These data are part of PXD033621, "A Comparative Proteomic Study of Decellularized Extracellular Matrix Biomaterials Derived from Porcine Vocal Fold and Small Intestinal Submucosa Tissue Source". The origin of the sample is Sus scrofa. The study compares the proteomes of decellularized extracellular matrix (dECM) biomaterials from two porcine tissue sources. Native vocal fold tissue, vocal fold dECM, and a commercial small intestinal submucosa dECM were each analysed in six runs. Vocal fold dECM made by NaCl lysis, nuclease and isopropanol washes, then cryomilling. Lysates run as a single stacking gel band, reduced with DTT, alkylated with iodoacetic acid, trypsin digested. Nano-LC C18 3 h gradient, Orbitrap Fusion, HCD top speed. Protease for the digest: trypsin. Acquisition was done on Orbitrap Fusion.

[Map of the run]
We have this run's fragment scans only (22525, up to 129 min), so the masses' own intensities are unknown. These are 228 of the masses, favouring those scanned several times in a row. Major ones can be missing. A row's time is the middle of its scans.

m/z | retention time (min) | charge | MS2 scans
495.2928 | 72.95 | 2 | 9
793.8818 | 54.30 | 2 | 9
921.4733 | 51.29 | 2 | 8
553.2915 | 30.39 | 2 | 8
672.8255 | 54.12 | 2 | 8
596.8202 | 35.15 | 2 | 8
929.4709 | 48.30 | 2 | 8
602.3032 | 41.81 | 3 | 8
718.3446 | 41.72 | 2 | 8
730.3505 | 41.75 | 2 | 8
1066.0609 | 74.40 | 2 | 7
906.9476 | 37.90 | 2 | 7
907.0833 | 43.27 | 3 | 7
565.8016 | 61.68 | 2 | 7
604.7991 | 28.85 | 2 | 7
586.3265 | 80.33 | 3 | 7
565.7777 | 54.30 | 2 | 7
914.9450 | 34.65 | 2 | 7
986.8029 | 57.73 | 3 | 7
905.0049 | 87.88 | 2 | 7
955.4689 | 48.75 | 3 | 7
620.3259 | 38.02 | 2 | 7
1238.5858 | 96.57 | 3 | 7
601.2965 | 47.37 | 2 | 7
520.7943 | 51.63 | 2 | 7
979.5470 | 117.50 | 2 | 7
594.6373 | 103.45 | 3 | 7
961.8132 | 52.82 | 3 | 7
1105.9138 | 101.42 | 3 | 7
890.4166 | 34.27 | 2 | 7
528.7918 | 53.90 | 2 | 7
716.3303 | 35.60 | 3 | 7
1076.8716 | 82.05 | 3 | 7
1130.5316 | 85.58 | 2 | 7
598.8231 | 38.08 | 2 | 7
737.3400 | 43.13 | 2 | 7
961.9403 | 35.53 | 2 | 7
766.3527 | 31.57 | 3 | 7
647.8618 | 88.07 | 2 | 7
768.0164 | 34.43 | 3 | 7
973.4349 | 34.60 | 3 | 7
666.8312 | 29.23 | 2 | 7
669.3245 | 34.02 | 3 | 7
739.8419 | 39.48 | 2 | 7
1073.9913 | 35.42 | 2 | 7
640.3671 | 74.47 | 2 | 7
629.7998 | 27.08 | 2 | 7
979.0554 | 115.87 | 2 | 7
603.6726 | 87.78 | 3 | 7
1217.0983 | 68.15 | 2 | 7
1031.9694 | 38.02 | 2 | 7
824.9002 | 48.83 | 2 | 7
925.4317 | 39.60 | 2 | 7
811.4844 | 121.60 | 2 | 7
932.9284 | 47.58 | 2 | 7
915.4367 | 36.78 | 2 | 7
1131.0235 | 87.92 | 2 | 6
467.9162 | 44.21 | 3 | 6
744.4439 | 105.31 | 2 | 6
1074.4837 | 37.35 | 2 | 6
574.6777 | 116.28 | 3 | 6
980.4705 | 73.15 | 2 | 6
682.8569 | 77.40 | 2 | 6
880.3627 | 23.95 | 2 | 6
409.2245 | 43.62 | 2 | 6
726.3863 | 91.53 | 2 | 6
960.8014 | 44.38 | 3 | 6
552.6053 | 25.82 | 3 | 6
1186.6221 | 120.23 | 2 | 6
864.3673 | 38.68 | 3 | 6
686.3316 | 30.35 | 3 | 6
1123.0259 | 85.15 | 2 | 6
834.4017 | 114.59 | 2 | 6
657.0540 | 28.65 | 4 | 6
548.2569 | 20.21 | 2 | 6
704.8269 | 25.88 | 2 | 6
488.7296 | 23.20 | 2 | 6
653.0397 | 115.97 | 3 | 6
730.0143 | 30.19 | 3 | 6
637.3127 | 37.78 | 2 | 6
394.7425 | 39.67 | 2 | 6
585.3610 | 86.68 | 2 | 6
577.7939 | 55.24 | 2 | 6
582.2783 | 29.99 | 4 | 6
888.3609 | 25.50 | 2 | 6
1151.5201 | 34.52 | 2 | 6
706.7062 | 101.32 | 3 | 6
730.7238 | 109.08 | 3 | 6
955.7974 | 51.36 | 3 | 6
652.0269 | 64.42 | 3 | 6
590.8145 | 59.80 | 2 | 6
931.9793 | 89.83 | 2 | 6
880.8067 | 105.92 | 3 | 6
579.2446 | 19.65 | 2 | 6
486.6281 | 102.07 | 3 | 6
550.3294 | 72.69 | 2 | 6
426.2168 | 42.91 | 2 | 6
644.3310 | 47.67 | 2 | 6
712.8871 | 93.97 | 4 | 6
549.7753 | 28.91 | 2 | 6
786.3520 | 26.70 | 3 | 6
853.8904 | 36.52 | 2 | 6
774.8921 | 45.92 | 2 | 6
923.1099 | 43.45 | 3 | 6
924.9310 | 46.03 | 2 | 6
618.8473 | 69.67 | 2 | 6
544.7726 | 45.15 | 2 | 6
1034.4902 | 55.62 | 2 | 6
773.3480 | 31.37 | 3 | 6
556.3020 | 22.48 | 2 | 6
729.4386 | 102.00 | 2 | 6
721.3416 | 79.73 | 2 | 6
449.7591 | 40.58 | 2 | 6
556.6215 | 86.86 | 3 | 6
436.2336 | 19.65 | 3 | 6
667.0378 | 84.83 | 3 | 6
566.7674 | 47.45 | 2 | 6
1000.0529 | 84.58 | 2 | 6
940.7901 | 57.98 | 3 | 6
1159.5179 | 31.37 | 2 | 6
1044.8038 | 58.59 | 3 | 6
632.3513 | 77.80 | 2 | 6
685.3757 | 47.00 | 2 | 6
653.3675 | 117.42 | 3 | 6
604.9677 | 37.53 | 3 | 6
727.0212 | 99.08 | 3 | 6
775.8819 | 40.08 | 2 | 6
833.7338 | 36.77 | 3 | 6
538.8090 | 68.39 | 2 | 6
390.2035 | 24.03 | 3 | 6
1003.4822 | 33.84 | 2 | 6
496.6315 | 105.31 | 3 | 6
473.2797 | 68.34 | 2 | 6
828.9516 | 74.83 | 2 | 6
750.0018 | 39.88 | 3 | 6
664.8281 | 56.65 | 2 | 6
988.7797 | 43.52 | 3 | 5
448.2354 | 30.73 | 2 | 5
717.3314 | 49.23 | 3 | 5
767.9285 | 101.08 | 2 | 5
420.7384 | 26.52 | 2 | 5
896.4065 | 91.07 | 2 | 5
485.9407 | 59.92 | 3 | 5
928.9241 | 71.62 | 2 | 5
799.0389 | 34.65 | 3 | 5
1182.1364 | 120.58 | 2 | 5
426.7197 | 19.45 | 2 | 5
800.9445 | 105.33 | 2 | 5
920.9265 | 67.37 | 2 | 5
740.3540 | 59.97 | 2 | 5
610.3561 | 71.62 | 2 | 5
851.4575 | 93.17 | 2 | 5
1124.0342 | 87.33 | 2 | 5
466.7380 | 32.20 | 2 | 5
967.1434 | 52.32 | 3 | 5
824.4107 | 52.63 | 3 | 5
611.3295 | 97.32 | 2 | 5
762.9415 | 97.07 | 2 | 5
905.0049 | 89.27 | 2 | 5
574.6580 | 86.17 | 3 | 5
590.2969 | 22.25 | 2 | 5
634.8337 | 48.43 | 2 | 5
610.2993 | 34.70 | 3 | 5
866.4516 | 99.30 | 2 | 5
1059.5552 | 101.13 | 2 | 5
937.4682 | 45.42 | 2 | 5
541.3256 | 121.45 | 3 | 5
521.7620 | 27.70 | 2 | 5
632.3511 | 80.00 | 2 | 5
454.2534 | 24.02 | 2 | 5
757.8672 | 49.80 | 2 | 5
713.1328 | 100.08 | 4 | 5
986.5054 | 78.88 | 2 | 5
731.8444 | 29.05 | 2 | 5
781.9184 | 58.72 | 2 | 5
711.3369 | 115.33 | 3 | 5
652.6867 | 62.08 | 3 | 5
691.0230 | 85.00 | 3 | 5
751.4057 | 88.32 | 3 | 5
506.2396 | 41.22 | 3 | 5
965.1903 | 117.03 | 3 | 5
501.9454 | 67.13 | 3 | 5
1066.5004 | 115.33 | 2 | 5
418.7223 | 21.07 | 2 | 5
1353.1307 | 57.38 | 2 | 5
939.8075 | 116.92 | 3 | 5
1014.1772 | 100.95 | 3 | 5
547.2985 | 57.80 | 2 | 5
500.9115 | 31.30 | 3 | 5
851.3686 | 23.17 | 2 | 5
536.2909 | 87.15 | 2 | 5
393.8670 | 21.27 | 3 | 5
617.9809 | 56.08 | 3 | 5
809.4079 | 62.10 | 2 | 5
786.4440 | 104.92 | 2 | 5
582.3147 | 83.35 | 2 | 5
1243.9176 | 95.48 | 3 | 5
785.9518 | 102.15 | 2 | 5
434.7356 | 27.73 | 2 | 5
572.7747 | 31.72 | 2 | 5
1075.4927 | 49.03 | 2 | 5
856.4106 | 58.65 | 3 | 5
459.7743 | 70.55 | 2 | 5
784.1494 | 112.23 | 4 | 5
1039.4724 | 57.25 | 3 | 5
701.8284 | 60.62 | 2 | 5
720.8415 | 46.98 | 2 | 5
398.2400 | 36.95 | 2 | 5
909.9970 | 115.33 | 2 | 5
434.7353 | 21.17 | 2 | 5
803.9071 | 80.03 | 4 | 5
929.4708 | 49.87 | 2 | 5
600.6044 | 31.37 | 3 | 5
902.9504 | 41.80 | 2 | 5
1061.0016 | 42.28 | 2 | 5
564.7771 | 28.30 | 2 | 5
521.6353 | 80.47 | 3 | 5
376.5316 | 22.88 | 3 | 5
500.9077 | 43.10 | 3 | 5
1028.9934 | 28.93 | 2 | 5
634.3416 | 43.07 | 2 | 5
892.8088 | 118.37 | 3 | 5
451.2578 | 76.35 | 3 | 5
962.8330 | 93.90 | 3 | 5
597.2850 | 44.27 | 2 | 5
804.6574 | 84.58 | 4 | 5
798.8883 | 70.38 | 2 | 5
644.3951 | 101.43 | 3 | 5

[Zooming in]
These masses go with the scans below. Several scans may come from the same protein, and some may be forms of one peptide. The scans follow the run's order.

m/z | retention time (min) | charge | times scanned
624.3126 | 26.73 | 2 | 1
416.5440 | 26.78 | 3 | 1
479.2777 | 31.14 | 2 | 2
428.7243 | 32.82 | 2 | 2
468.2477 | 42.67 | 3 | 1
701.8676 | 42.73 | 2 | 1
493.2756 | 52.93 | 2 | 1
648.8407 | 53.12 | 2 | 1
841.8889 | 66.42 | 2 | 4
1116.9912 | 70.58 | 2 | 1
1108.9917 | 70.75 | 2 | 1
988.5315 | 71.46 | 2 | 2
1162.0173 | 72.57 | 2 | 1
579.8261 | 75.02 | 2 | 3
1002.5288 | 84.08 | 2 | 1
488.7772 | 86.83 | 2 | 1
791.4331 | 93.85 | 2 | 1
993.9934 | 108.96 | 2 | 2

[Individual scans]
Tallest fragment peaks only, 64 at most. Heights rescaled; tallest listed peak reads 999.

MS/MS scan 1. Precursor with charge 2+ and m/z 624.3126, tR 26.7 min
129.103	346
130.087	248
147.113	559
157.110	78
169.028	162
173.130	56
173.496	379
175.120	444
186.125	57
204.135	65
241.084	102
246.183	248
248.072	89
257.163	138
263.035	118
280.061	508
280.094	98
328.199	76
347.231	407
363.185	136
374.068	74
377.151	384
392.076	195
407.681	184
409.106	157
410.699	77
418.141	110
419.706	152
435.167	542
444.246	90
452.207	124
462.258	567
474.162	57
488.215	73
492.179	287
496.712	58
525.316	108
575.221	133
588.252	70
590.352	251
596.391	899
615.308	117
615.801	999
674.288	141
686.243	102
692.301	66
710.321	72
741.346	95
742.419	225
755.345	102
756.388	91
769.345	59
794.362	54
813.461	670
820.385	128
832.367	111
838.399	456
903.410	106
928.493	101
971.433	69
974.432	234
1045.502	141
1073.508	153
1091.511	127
Peak labels:
y1 +R	175.120
y8	742.419
y9 +A	813.461
y10 +D	928.493
y11 +M[Dioxidation]	1091.511
b3 +RM[Dioxidation]D	435.167
b6 +APA	674.288
b8 +SA	832.367
b9 +A	903.410
b9^2	452.207
b10 +A	974.432
b11 +V	1073.508
y1-H2O	157.110
y2-NH3	257.163
y3-NH3	328.199
b3-NH3	418.141
b8-H2O^2	407.681
prec-H2O^2	615.308
prec-NH3^2	615.801
What it could be: {"RM[Dioxidation]DAPASAAAVR": "strong"}
Source protein: Aldo-keto reductase family 7 member A2 (AKR7A2, A0A4X1W617)

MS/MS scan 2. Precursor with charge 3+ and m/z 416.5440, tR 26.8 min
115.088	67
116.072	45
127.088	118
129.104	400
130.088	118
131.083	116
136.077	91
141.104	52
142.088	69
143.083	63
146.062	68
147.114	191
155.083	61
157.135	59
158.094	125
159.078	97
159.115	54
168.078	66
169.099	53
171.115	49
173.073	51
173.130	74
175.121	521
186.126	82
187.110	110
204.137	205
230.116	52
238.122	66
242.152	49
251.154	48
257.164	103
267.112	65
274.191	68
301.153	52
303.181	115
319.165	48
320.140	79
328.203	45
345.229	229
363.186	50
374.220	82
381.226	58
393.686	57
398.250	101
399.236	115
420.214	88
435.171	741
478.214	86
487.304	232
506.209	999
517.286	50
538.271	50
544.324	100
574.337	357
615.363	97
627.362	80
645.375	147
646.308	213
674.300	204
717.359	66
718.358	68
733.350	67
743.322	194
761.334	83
The same neutral mass as scan 1, in a different charge state and at about the same time. Recurring here: that scan's b3, b6 and y1.
Peak labels:
y1 +R	175.121
y2 +V	274.191
y3 +A	345.229
y5 +AA	487.304
y6 +S	574.337
y7 +A	645.375
b2 +RM[Dioxidation]	320.140
b3 +D	435.171
b4 +A	506.209
b6 +PA	674.300
b7 +S	761.334
y1-NH3	158.094
y2-NH3	257.164
y3-NH3	328.203
y4-NH3	399.236
y7-H2O	627.362
b7-H2O	743.322
a4	478.214
a6	646.308
internal AA-CO	115.088
internal AS-CO	131.083
internal AP-CO	141.104
internal AA	143.083
internal AS	159.078
internal AP	169.099
internal AV	171.115
internal ASA	230.116
internal AAV	242.152
internal ASAA	301.153
What it could be: {"RM[Dioxidation]DAPASAAAVR": "strong"}
Source protein: Aldo-keto reductase family 7 member A2 (AKR7A2, A0A4X1W617)

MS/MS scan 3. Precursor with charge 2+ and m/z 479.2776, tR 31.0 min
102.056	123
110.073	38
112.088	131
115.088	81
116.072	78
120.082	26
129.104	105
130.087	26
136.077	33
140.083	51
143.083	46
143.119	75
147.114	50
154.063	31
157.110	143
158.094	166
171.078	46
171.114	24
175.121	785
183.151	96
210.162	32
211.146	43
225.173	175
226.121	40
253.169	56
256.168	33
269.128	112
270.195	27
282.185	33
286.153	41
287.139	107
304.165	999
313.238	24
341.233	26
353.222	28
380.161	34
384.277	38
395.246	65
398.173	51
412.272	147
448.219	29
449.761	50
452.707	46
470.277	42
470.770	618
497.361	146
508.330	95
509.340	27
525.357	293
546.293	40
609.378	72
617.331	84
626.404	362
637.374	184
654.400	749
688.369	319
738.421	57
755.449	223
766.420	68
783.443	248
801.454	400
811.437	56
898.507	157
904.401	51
Peak labels:
y1 +R	175.121
y2 +E	304.165
y4 +LE	546.293
y5 +A	617.331
y6 +A	688.369
y7 +L	801.454
b2 +RL	270.195
b3 +A	341.233
b4 +A	412.272
b5 +L	525.357
b6 +E	654.400
b7 +E	783.443
y1-H2O	157.110
y1-NH3	158.094
y2-H2O	286.153
y2-NH3	287.139
b2-NH3	253.169
b4-NH3	395.246
b5-NH3	508.330
b6-NH3	637.374
b7-NH3	766.420
a3	313.238
a4	384.277
a5	497.361
a6	626.404
a7	755.449
prec-H2O^2	470.277
prec-NH3^2	470.770
internal AA-CO	115.088
internal AA	143.083
internal LAA	256.168
imm. E	102.056
imm. R-NH3	112.088
What it could be: {"RLAALEER": "very strong"}
Source protein: Olfactomedin like 3 (OLFML3, H6UWK6)

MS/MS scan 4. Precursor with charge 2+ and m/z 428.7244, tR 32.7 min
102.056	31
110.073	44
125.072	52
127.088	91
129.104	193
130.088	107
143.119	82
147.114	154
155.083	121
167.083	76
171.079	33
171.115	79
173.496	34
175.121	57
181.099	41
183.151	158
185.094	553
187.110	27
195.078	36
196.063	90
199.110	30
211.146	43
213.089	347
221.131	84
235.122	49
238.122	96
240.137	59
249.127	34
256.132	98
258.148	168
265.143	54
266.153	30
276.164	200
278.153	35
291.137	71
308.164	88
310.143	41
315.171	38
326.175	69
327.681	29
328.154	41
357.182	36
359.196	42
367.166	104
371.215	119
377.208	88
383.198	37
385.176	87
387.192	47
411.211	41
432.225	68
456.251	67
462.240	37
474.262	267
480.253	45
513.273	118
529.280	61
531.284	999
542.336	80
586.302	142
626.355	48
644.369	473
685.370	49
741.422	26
Peak labels:
y1 +K	147.114
y3 +TE	377.208
y4 +P	474.262
y5 +G	531.284
y6 +L	644.369
y7 +P	741.422
y7^2	371.215
b2 +DP	213.089
b3 +L	326.175
b4 +G	383.198
b5 +P	480.253
y1-H2O	129.104
y1-NH3	130.088
y2-H2O	258.148
y3-H2O	359.196
y4-H2O	456.251
y5-H2O	513.273
y6-H2O	626.355
b2-H2O	195.078
b3-H2O	308.164
b5-H2O	462.240
a2	185.094
internal GP-CO	127.088
internal LG-CO	143.119
internal GP	155.083
internal LG	171.115
internal PT-H2O	181.099
internal PL-CO	183.151
internal PT	199.110
internal PL	211.146
internal GPT-H2O	238.122
internal GPT	256.132
internal PTE-H2O	310.143
internal PTE	328.154
internal GPTE	385.176
imm. E	102.056
What it could be: {"DPLGPTEK": "very strong"}
Source protein: Olfactomedin like 3 (OLFML3, H6UWK6)

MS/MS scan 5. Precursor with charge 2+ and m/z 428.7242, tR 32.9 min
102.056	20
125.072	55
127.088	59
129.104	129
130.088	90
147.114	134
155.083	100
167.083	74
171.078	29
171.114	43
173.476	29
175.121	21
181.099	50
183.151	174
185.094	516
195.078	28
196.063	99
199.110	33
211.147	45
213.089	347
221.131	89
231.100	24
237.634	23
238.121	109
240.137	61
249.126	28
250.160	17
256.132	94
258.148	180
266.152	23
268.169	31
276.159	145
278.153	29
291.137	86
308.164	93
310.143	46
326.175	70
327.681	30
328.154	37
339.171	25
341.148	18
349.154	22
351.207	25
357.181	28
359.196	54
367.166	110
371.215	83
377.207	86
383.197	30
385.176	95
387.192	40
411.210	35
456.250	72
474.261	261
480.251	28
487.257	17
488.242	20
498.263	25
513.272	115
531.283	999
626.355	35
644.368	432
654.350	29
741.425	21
The same precursor as scan 4 and at about the same time. Shared peaks include that scan's b5, y1, y3, y4, y5, y6, y7 and y7^2.
Peak labels:
y1 +K	147.114
y2 +E	276.159
y3 +T	377.207
y4 +P	474.261
y4^2	237.634
y5 +G	531.283
y6 +L	644.368
y7 +P	741.425
y7^2	371.215
b2 +DP	213.089
b3 +L	326.175
b4 +G	383.197
b5 +P	480.251
y1-H2O	129.104
y1-NH3	130.088
y2-H2O	258.148
y3-H2O	359.196
y4-H2O	456.250
y5-H2O	513.272
y6-H2O	626.355
b2-H2O	195.078
b3-H2O	308.164
a2	185.094
internal GP-CO	127.088
internal GP	155.083
internal LG	171.114
internal PT-H2O	181.099
internal PL-CO	183.151
internal PT	199.110
internal PL	211.147
internal TE	231.100
internal GPT-H2O	238.121
internal GPT	256.132
internal PLG	268.169
internal PTE-H2O	310.143
internal PTE	328.154
internal GPTE	385.176
imm. E	102.056
What it could be: {"DPLGPTEK": "very strong"}
Source protein: Olfactomedin like 3 (OLFML3, H6UWK6)

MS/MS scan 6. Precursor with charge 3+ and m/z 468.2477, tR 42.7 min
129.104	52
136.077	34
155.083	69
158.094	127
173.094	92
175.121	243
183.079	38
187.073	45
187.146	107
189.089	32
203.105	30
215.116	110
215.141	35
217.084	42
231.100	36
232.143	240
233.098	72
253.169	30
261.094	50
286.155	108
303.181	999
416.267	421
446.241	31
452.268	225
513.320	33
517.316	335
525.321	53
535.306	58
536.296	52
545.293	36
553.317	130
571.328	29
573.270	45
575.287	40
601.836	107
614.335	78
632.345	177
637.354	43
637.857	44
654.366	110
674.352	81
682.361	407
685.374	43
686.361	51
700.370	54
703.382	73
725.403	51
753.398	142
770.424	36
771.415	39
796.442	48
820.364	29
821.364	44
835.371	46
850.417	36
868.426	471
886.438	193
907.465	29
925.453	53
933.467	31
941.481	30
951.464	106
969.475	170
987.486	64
Peak labels:
y1 +R	175.121
y2 +G	232.143
y3 +A	303.181
y4 +I	416.267
y5 +T	517.316
y6 +D	632.345
y7 +A	703.382
y9 +TE	933.467
y10^2 +R	545.293
y11^2 +L	601.836
y12^2 +A	637.354
b5	571.328
b6 +E	700.370
b7 +A	771.415
b8 +D	886.438
b9 +T	987.486
y1-NH3	158.094
y2-NH3	215.116
y3-NH3	286.155
y6-H2O	614.335
y7-H2O	685.374
y7-NH3	686.361
b2-H2O	183.079
b4-H2O	452.268
b5-H2O	553.317
b6-H2O	682.361
b7-H2O	753.398
b8-H2O	868.426
b9-H2O	969.475
a2	173.094
internal AD	187.073
internal TI-CO	187.146
internal DT-CO	189.089
internal TE-CO	203.105
internal TI	215.141
internal DT	217.084
internal TE	231.100
y12^2 iso1	637.857
What it could be: {"EALRTEADTIAGR": "very strong"}
Source protein: Olfactomedin like 3 (OLFML3, H6UWK6)

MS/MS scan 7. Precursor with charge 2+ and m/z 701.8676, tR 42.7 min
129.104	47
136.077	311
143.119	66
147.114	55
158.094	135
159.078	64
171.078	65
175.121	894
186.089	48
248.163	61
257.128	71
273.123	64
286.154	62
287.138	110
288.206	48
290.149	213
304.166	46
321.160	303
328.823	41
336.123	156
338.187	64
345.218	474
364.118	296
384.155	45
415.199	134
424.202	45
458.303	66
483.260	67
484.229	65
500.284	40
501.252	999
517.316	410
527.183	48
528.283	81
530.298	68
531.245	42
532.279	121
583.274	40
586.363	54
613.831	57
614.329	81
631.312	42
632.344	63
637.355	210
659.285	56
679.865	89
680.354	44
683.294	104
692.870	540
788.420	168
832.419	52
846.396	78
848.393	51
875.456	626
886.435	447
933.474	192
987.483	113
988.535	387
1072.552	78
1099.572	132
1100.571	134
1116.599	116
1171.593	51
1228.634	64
The same neutral mass as scan 6, in a different charge state and at about the same time. Shared peaks include scan 6's b8, b9, y1, y5, y6, y9 and y12^2.
Peak labels:
y1 +R	175.121
y5	517.316
y6 +D	632.344
y8 +EA	832.419
y9 +T	933.474
y12^2 +ALR	637.355
b8	886.435
b9 +T	987.483
b10 +I	1100.571
b12 +AG	1228.634
y1-NH3	158.094
y3-NH3	286.154
y5-NH3	500.284
y6-H2O	614.329
y10-NH3	1072.552
prec-H2O^2	692.870
What it could be: {"EALRTEADTIAGR": "very strong"}
Source protein: Olfactomedin like 3 (OLFML3, H6UWK6)

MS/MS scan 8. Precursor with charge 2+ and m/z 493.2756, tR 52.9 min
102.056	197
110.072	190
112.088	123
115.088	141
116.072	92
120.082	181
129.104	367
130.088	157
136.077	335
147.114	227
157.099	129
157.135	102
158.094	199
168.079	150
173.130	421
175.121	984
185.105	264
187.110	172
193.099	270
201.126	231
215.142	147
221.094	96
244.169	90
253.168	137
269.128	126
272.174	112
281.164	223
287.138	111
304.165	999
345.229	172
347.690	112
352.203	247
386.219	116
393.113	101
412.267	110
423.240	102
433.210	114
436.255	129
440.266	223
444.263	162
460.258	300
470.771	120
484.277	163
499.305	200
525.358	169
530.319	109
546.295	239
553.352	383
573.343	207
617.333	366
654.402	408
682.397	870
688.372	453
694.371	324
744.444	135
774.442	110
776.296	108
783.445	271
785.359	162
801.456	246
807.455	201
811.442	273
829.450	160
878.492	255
Against scan 3, the neutral mass is about 28.00 Da heavier. The peaks in common include scan 3's y1, y2, y4, y5, y6 and y7. Moved by the same mass: scan 3's b4 to 440.266, b5 to 553.352, b6 to 682.397, b7 to 811.442.
Peak labels:
y1 +R	175.121
y2 +E	304.165
y3 +E	433.210
y4 +L	546.295
y5 +A	617.333
y6 +A	688.372
y7 +L	801.456
b1 +[Formyl]-R	185.105
b4 +LAA	440.266
b5 +L	553.352
b6 +E	682.397
b7 +E	811.442
y1-NH3	158.094
y2-NH3	287.138
y7-H2O	783.445
b2-NH3	281.164
b3-NH3	352.203
b4-NH3	423.240
a5	525.358
a6	654.402
prec-H2O^2	484.277
imm. E	102.056
imm. R-NH3	112.088
What it could be: {"[Formyl]-RLAALEER": "strong"}
Source protein: Olfactomedin like 3 (OLFML3, H6UWK6)

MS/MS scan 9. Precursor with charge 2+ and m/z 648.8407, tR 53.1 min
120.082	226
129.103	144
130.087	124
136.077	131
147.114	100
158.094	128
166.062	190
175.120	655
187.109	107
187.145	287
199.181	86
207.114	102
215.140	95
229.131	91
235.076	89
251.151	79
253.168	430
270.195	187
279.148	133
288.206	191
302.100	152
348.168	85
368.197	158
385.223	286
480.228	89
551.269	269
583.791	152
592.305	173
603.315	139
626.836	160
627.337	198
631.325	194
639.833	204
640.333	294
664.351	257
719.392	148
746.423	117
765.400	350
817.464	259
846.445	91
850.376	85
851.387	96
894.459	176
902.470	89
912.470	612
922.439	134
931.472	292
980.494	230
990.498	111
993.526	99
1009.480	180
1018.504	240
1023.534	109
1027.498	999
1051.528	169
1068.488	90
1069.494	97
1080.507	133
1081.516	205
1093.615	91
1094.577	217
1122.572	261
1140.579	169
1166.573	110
Peak labels:
y1 +R	175.120
y4 +M[Dioxidation]AA	480.228
y5 +A	551.269
y6 +L	664.351
y7 +T	765.400
y8 +F	912.470
y9 +D	1027.498
y10^2 +R	592.305
b2 +LR	270.195
b3 +D	385.223
b6 +FTL	746.423
b7 +A	817.464
b8 +M[Dioxidation]	980.494
b9 +A	1051.528
b10 +A	1122.572
y1-NH3	158.094
y2-NH3	229.131
y8-H2O	894.459
y9-H2O	1009.480
y10-NH3	1166.573
y10-NH3^2	583.791
b2-NH3	253.168
b3-NH3	368.197
a9	1023.534
a10	1094.577
prec-NH3^2	640.333
internal TL-CO	187.145
internal TL	215.140
internal AM[Dioxidation]	235.076
imm. F	120.082
What it could be: {"LRDFTLAM[Dioxidation]AAR": "strong"}
Source protein: Olfactomedin like 3 (OLFML3, H6UWK6)

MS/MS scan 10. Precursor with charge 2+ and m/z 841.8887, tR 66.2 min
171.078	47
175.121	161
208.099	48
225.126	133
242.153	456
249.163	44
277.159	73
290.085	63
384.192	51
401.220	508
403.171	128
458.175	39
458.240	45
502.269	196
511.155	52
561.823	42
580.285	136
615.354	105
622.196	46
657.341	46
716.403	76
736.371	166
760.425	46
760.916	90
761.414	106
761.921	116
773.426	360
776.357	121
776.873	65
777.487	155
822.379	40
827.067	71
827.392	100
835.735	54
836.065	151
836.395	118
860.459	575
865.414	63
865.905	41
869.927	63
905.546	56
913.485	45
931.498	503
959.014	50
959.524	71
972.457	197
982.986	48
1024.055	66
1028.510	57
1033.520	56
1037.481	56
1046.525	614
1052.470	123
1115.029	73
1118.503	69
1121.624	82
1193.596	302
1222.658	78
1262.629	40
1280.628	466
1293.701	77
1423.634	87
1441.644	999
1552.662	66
Peak labels:
y1 +R	175.121
y3 +PE	401.220
y4 +T	502.269
y5 +L	615.354
y6 +T	716.403
y7 +G	773.426
y8 +S	860.459
y9 +A	931.498
y10 +D	1046.525
y11 +F	1193.596
y12 +S	1280.628
y13 +C[Carboxymethyl]	1441.644
b2 +IQ	242.153
b3 +C[Carboxymethyl]	403.171
y3-NH3	384.192
y9-H2O	913.485
y10-H2O	1028.510
y12-H2O	1262.629
y13-H2O	1423.634
y14-H2O^2	776.357
b2-NH3	225.126
internal QC[Carboxymethyl]	290.085
internal C[Carboxymethyl]SFD	511.155
What it could be: {"IQC[Carboxymethyl]SFDASGTLTPER": "very strong"}
Source protein: Olfactomedin like 3 (OLFML3, H6UWK6)

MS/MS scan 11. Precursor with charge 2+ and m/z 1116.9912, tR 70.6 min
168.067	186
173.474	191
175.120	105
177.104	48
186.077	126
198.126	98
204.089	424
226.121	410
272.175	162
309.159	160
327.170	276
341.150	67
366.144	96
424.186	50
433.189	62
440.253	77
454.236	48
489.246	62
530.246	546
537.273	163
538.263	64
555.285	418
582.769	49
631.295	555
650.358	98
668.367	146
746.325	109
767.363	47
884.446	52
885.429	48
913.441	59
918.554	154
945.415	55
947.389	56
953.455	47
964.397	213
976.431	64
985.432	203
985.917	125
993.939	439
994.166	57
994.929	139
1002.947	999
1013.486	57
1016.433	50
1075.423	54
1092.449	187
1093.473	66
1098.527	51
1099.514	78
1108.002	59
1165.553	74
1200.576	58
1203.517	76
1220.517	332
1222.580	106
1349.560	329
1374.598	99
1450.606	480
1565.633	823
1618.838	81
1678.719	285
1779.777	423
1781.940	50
Peak labels:
y1 +R	175.120
y2 +P	272.175
y3 +C[Carboxymethyl]	433.189
y4 +P	530.246
y5 +T	631.295
y6 +D	746.325
y7 +W[Dioxidation]	964.397
y8 +Q	1092.449
y9 +Q	1220.517
y10 +E	1349.560
y11 +T	1450.606
y12 +D	1565.633
y13 +L	1678.719
y14 +T	1779.777
y16^2 +PQ	1002.947
b4	454.236
b5 +T	555.285
b6 +L	668.367
b8 +DT	884.446
b9 +E	1013.486
y8-NH3	1075.423
y15-H2O^2	945.415
y16-H2O^2	993.939
b5-H2O	537.273
b5-NH3	538.263
b6-H2O	650.358
prec-H2O^2	1108.002
internal PQ-CO	198.126
internal PQ	226.121
internal PQT-H2O	309.159
internal PQT	327.170
internal DPQ	341.150
internal PQTL	440.253
What it could be: {"LDPQTLDTEQQW[Dioxidation]DTPC[Carboxymethyl]PR": "strong"}
Source protein: Olfactomedin like 3 (OLFML3, H6UWK6)

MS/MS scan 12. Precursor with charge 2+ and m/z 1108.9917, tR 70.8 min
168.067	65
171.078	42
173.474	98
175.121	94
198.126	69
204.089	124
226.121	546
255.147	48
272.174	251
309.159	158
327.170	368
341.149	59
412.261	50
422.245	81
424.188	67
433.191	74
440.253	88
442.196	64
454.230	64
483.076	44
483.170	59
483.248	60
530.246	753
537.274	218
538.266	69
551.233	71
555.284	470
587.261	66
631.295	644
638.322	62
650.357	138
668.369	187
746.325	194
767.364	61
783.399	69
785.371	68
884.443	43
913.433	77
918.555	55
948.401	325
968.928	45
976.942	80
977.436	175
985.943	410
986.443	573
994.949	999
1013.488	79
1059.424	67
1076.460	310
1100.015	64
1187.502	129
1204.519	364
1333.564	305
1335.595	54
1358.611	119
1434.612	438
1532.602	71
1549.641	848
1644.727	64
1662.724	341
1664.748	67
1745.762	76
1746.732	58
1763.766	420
Against scan 11, the neutral mass is about 16.00 Da lighter. Shared peaks include scan 11's b8, b9, y1, y2, y3, y4, y5 and y6. Moved by the same mass: that scan's y7 to 948.401, y8 to 1076.460, y9 to 1204.519, y10 to 1333.564, y11 to 1434.612.
Peak labels:
y1 +R	175.121
y2 +P	272.174
y3 +C[Carboxymethyl]	433.191
y4 +P	530.246
y5 +T	631.295
y6 +D	746.325
y7 +W[Oxidation]	948.401
y8 +Q	1076.460
y9 +Q	1204.519
y10 +E	1333.564
y11 +T	1434.612
y12 +D	1549.641
y13 +L	1662.724
y14 +T	1763.766
y16^2 +PQ	994.949
b4	454.230
b5 +T	555.284
b6 +L	668.369
b7 +D	783.399
b8 +T	884.443
b9 +E	1013.488
y2-NH3	255.147
y8-NH3	1059.424
y9-NH3	1187.502
y12-NH3	1532.602
y13-H2O	1644.727
y14-H2O	1745.762
y14-NH3	1746.732
y16-H2O^2	985.943
y16-NH3^2	986.443
b5-H2O	537.274
b6-H2O	650.357
internal PQ-CO	198.126
internal PQ	226.121
internal PQT-H2O	309.159
internal PQT	327.170
internal DPQ	341.149
internal PQTL	440.253
internal DPQT	442.196
What it could be: {"LDPQTLDTEQQW[Oxidation]DTPC[Carboxymethyl]PR": "strong"}
Source protein: Olfactomedin like 3 (OLFML3, H6UWK6)

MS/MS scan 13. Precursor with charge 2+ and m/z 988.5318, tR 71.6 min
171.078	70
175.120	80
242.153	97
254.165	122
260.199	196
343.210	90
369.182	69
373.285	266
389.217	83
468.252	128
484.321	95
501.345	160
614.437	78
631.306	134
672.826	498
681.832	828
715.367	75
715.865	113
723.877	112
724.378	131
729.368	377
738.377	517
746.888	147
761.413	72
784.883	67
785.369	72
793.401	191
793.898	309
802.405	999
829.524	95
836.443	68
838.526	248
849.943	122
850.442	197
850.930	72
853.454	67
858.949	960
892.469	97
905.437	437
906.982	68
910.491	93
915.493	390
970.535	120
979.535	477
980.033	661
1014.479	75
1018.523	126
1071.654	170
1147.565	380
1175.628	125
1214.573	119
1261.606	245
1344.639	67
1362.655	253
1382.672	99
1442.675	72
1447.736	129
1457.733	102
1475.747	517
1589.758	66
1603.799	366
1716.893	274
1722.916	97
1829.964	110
Peak labels:
y2 +IK	260.199
y3 +L	373.285
y4 +Q	501.345
y5 +L	614.437
y7 +NT	829.524
y9 +LE	1071.654
y18	1722.916
y19^2 +P	910.491
b2 +RP	254.165
b11	905.437
b12 +L	1018.523
b13 +E	1147.565
b14 +N	1261.606
b14^2	631.306
b15 +T	1362.655
b15^2	681.832
b16 +L	1475.747
b16^2	738.377
b17 +Q	1603.799
b17^2	802.405
b18 +L	1716.893
b18^2	858.949
b19 +I	1829.964
b19^2	915.493
y4-NH3	484.321
y18-NH3^2	853.454
b9-H2O	715.367
b15-H2O	1344.639
b15-H2O^2	672.826
b16-H2O	1457.733
b16-H2O^2	729.368
b17-H2O^2	793.401
b17-NH3^2	793.898
b18-H2O^2	849.943
b18-NH3^2	850.442
b19-NH3^2	906.982
prec-H2O^2	979.535
prec-NH3^2	980.033
internal LQ	242.153
What it could be: {"RPPGGPGGGGDLENTLQLIK": "very strong"}
Source protein: Olfactomedin like 3 (OLFML3, H6UWK6)

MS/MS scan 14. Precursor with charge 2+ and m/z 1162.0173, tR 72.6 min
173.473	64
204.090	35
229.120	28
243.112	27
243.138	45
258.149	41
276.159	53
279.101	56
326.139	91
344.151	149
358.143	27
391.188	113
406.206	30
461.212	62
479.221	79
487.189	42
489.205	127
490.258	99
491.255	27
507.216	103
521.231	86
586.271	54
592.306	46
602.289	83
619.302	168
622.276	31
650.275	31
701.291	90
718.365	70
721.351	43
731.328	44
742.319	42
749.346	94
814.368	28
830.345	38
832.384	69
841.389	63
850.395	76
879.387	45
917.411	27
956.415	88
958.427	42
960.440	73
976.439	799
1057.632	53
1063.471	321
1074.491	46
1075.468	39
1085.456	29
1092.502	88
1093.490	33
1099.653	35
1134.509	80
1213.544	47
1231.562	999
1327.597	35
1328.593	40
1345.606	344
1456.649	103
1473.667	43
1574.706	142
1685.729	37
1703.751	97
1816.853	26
Peak labels:
y2 +EK	276.159
y3 +D	391.188
y4 +V	490.258
y5 +E	619.302
y6 +V	718.365
y7 +C[Carboxymethyl]	879.387
y8 +P	976.439
y9 +S	1063.471
y10 +A	1134.509
y11 +P	1231.562
y12 +N	1345.606
y13 +Q	1473.667
y14 +T	1574.706
y15 +E	1703.751
y16 +L	1816.853
b2 +EV	229.120
b3 +D	344.151
b4 +Y	507.216
b6 +LE	749.346
b7 +T	850.395
b9 +QN	1092.502
y2-H2O	258.149
y8-H2O	958.427
y11-H2O	1213.544
y12-H2O	1327.597
y12-NH3	1328.593
y13-NH3	1456.649
y15-H2O	1685.729
b3-H2O	326.139
b4-H2O	489.205
b5-H2O	602.289
b6-H2O	731.328
b7-H2O	832.384
b8-H2O	960.440
b9-H2O	1074.491
b9-NH3	1075.468
a4	479.221
a6	721.351
internal QN	243.112
internal LE	243.138
internal DY	279.101
internal YLE	406.206
internal PC[Carboxymethyl]VE	487.189
internal VDYL	491.255
internal DYLE	521.231
internal PC[Carboxymethyl]VEVD	701.291
What it could be: {"EVDYLETQNPASPC[Carboxymethyl]VEVDEK": "very strong"}
Source protein: Olfactomedin like 3 (OLFML3, H6UWK6)

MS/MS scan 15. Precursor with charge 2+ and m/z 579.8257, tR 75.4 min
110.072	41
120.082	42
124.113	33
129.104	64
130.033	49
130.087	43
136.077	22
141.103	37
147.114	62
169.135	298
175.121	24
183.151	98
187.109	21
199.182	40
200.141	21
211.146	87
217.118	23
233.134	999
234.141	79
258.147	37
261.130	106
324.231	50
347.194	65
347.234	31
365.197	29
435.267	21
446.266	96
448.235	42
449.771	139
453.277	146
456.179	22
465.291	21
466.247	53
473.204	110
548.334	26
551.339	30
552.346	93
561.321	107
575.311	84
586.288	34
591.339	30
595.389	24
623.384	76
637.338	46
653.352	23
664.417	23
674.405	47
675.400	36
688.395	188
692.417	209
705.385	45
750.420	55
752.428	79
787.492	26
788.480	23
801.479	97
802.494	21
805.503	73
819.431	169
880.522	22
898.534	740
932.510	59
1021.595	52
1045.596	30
Peak labels:
y1 +K	147.114
y3 +AE	347.194
y4 +V	446.266
y5 +E	575.311
y6 +L	688.395
y7 +L	801.479
y8 +P	898.534
y8^2	449.771
b2 +M[Oxidation]L	261.130
y1-H2O	129.104
y1-NH3	130.087
y2-H2O	258.147
y8-H2O	880.522
a2	233.134
internal LP-CO	183.151
internal LP	211.146
internal LPL	324.231
internal PLLE	453.277
internal PLLEV	552.346
internal PLLEVA	623.384
What it could be: {"M[Oxidation]LPLLEVAEK": "very strong"}
Source protein: Olfactomedin like 3 (OLFML3, H6UWK6)

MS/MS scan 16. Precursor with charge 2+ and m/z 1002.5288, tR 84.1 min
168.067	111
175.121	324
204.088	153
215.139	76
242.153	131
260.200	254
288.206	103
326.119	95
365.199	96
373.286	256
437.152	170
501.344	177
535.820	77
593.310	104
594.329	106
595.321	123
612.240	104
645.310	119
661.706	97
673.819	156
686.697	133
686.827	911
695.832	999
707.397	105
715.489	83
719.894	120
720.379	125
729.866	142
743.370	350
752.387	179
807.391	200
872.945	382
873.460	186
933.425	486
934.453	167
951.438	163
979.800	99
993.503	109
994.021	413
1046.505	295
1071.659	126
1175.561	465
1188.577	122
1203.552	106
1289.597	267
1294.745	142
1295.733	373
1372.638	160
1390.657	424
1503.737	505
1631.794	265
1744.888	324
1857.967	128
Peak labels: none
What it could be: unknown

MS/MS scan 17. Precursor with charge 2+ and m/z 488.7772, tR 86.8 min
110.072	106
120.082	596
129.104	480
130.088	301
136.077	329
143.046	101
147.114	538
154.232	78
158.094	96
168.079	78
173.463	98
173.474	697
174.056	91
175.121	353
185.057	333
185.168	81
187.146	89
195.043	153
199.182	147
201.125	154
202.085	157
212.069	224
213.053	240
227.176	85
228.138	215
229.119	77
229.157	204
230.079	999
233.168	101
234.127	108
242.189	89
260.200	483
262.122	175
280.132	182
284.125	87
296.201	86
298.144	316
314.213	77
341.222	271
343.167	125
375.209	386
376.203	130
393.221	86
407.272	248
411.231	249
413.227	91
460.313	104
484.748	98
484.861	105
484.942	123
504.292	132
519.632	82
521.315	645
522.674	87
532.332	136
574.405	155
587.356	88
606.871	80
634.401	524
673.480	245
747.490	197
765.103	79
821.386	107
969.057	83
Peak labels:
y1 +K	147.114
y2 +L	260.200
y3 +F	407.272
y4 +N	521.315
y5 +I	634.401
y6 +L	747.490
b2 +DN	230.079
b3 +L	343.167
y1-H2O	129.104
y1-NH3	130.088
y2-H2O	242.189
y4-NH3	504.292
b2-H2O	212.069
b2-NH3	213.053
a2	202.085
internal NLI	341.222
internal INF	375.209
imm. F	120.082
What it could be: {"DNLINFLK": "very strong"}
Source protein: N-acetylneuraminate lyase (NPL, Q9BEC7)

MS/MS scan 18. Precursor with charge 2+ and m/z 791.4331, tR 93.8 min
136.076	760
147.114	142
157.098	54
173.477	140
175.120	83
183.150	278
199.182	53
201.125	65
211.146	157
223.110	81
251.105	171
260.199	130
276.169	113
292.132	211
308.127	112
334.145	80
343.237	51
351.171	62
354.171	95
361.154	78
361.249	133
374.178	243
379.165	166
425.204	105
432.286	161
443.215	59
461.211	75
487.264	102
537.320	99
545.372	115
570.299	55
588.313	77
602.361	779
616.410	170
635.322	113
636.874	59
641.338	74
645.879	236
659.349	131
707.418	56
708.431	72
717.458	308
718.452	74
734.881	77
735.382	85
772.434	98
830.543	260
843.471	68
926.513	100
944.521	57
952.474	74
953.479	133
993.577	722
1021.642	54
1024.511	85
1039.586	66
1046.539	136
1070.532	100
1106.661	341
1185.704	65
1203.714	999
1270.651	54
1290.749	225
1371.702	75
Peak labels:
y1 +K	147.114
y2 +L	260.199
y3 +T	361.249
y4 +A	432.286
y5 +L	545.372
y6 +A	616.410
y7 +T	717.458
y8 +L	830.543
y9 +M[Dioxidation]	993.577
y10 +I	1106.661
y11 +P	1203.714
y11^2	602.361
y12 +S	1290.749
y12^2	645.879
b3 +AGY	292.132
b4 +S	379.165
y3-H2O	343.237
y11-H2O	1185.704
y12-H2O^2	636.874
b4-H2O	361.154
a4	351.171
internal PI-CO	183.150
internal PI	211.146
internal YS-CO	223.110
internal YS	251.105
internal GYS	308.127
internal PIM[Dioxidation]	374.178
internal SPIM[Dioxidation]	461.211
internal PIM[Dioxidation]L	487.264
internal PIM[Dioxidation]LT	588.313
internal PIM[Dioxidation]LTA	659.349
imm. Y	136.076
What it could be: {"AGYSPIM[Dioxidation]LTALATLK": "strong"}
Source protein: KN motif and ankyrin repeat domain-containing protein 2 (KANK2, A0A4X1VJ09)

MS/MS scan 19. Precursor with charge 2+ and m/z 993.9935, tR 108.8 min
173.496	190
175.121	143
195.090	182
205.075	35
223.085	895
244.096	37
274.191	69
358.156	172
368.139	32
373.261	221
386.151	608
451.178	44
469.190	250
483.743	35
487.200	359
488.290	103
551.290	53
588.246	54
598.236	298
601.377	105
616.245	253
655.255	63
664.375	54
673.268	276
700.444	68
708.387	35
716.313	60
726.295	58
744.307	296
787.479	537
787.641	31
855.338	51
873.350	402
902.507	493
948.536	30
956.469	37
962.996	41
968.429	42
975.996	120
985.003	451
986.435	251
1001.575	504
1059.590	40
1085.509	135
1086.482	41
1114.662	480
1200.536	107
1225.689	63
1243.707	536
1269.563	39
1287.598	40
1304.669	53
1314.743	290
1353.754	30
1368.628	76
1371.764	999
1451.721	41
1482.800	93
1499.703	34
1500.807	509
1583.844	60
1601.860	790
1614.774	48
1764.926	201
Peak labels: none
What it could be: no peptide assigned

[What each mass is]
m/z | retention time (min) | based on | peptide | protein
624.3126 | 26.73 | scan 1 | RM[Dioxidation]DAPASAAAVR | AKR7A2
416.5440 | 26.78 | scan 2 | RM[Dioxidation]DAPASAAAVR | AKR7A2
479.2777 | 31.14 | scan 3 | RLAALEER | OLFML3
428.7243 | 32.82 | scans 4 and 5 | DPLGPTEK | OLFML3
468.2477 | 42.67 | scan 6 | EALRTEADTIAGR | OLFML3
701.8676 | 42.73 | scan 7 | EALRTEADTIAGR | OLFML3
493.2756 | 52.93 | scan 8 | [Formyl]-RLAALEER | OLFML3
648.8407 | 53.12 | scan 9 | LRDFTLAM[Dioxidation]AAR | OLFML3
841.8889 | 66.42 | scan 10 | IQC[Carboxymethyl]SFDASGTLTPER | OLFML3
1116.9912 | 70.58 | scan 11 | LDPQTLDTEQQW[Dioxidation]DTPC[Carboxymethyl]PR | OLFML3
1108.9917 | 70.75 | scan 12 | LDPQTLDTEQQW[Oxidation]DTPC[Carboxymethyl]PR | OLFML3
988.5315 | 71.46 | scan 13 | RPPGGPGGGGDLENTLQLIK | OLFML3
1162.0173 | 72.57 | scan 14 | EVDYLETQNPASPC[Carboxymethyl]VEVDEK | OLFML3
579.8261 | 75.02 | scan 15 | M[Oxidation]LPLLEVAEK | OLFML3
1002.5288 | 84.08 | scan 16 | not assigned | -
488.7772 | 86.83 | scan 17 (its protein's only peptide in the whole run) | DNLINFLK | NPL (rests on one peptide)
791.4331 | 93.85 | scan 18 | AGYSPIM[Dioxidation]LTALATLK | KANK2
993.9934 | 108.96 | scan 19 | not assigned | -

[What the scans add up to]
- Scans 3, 4, 5, 6, 7, 8, 9, 10, 11, 12, 13, 14 and 15: 9 peptides of Olfactomedin like 3 (OLFML3, H6UWK6). These scans cover residues 33-40, 62-71, 74-86, 93-112, 162-169, 187-197, 225-244, 302-319 and 346-360 of its 407 residues.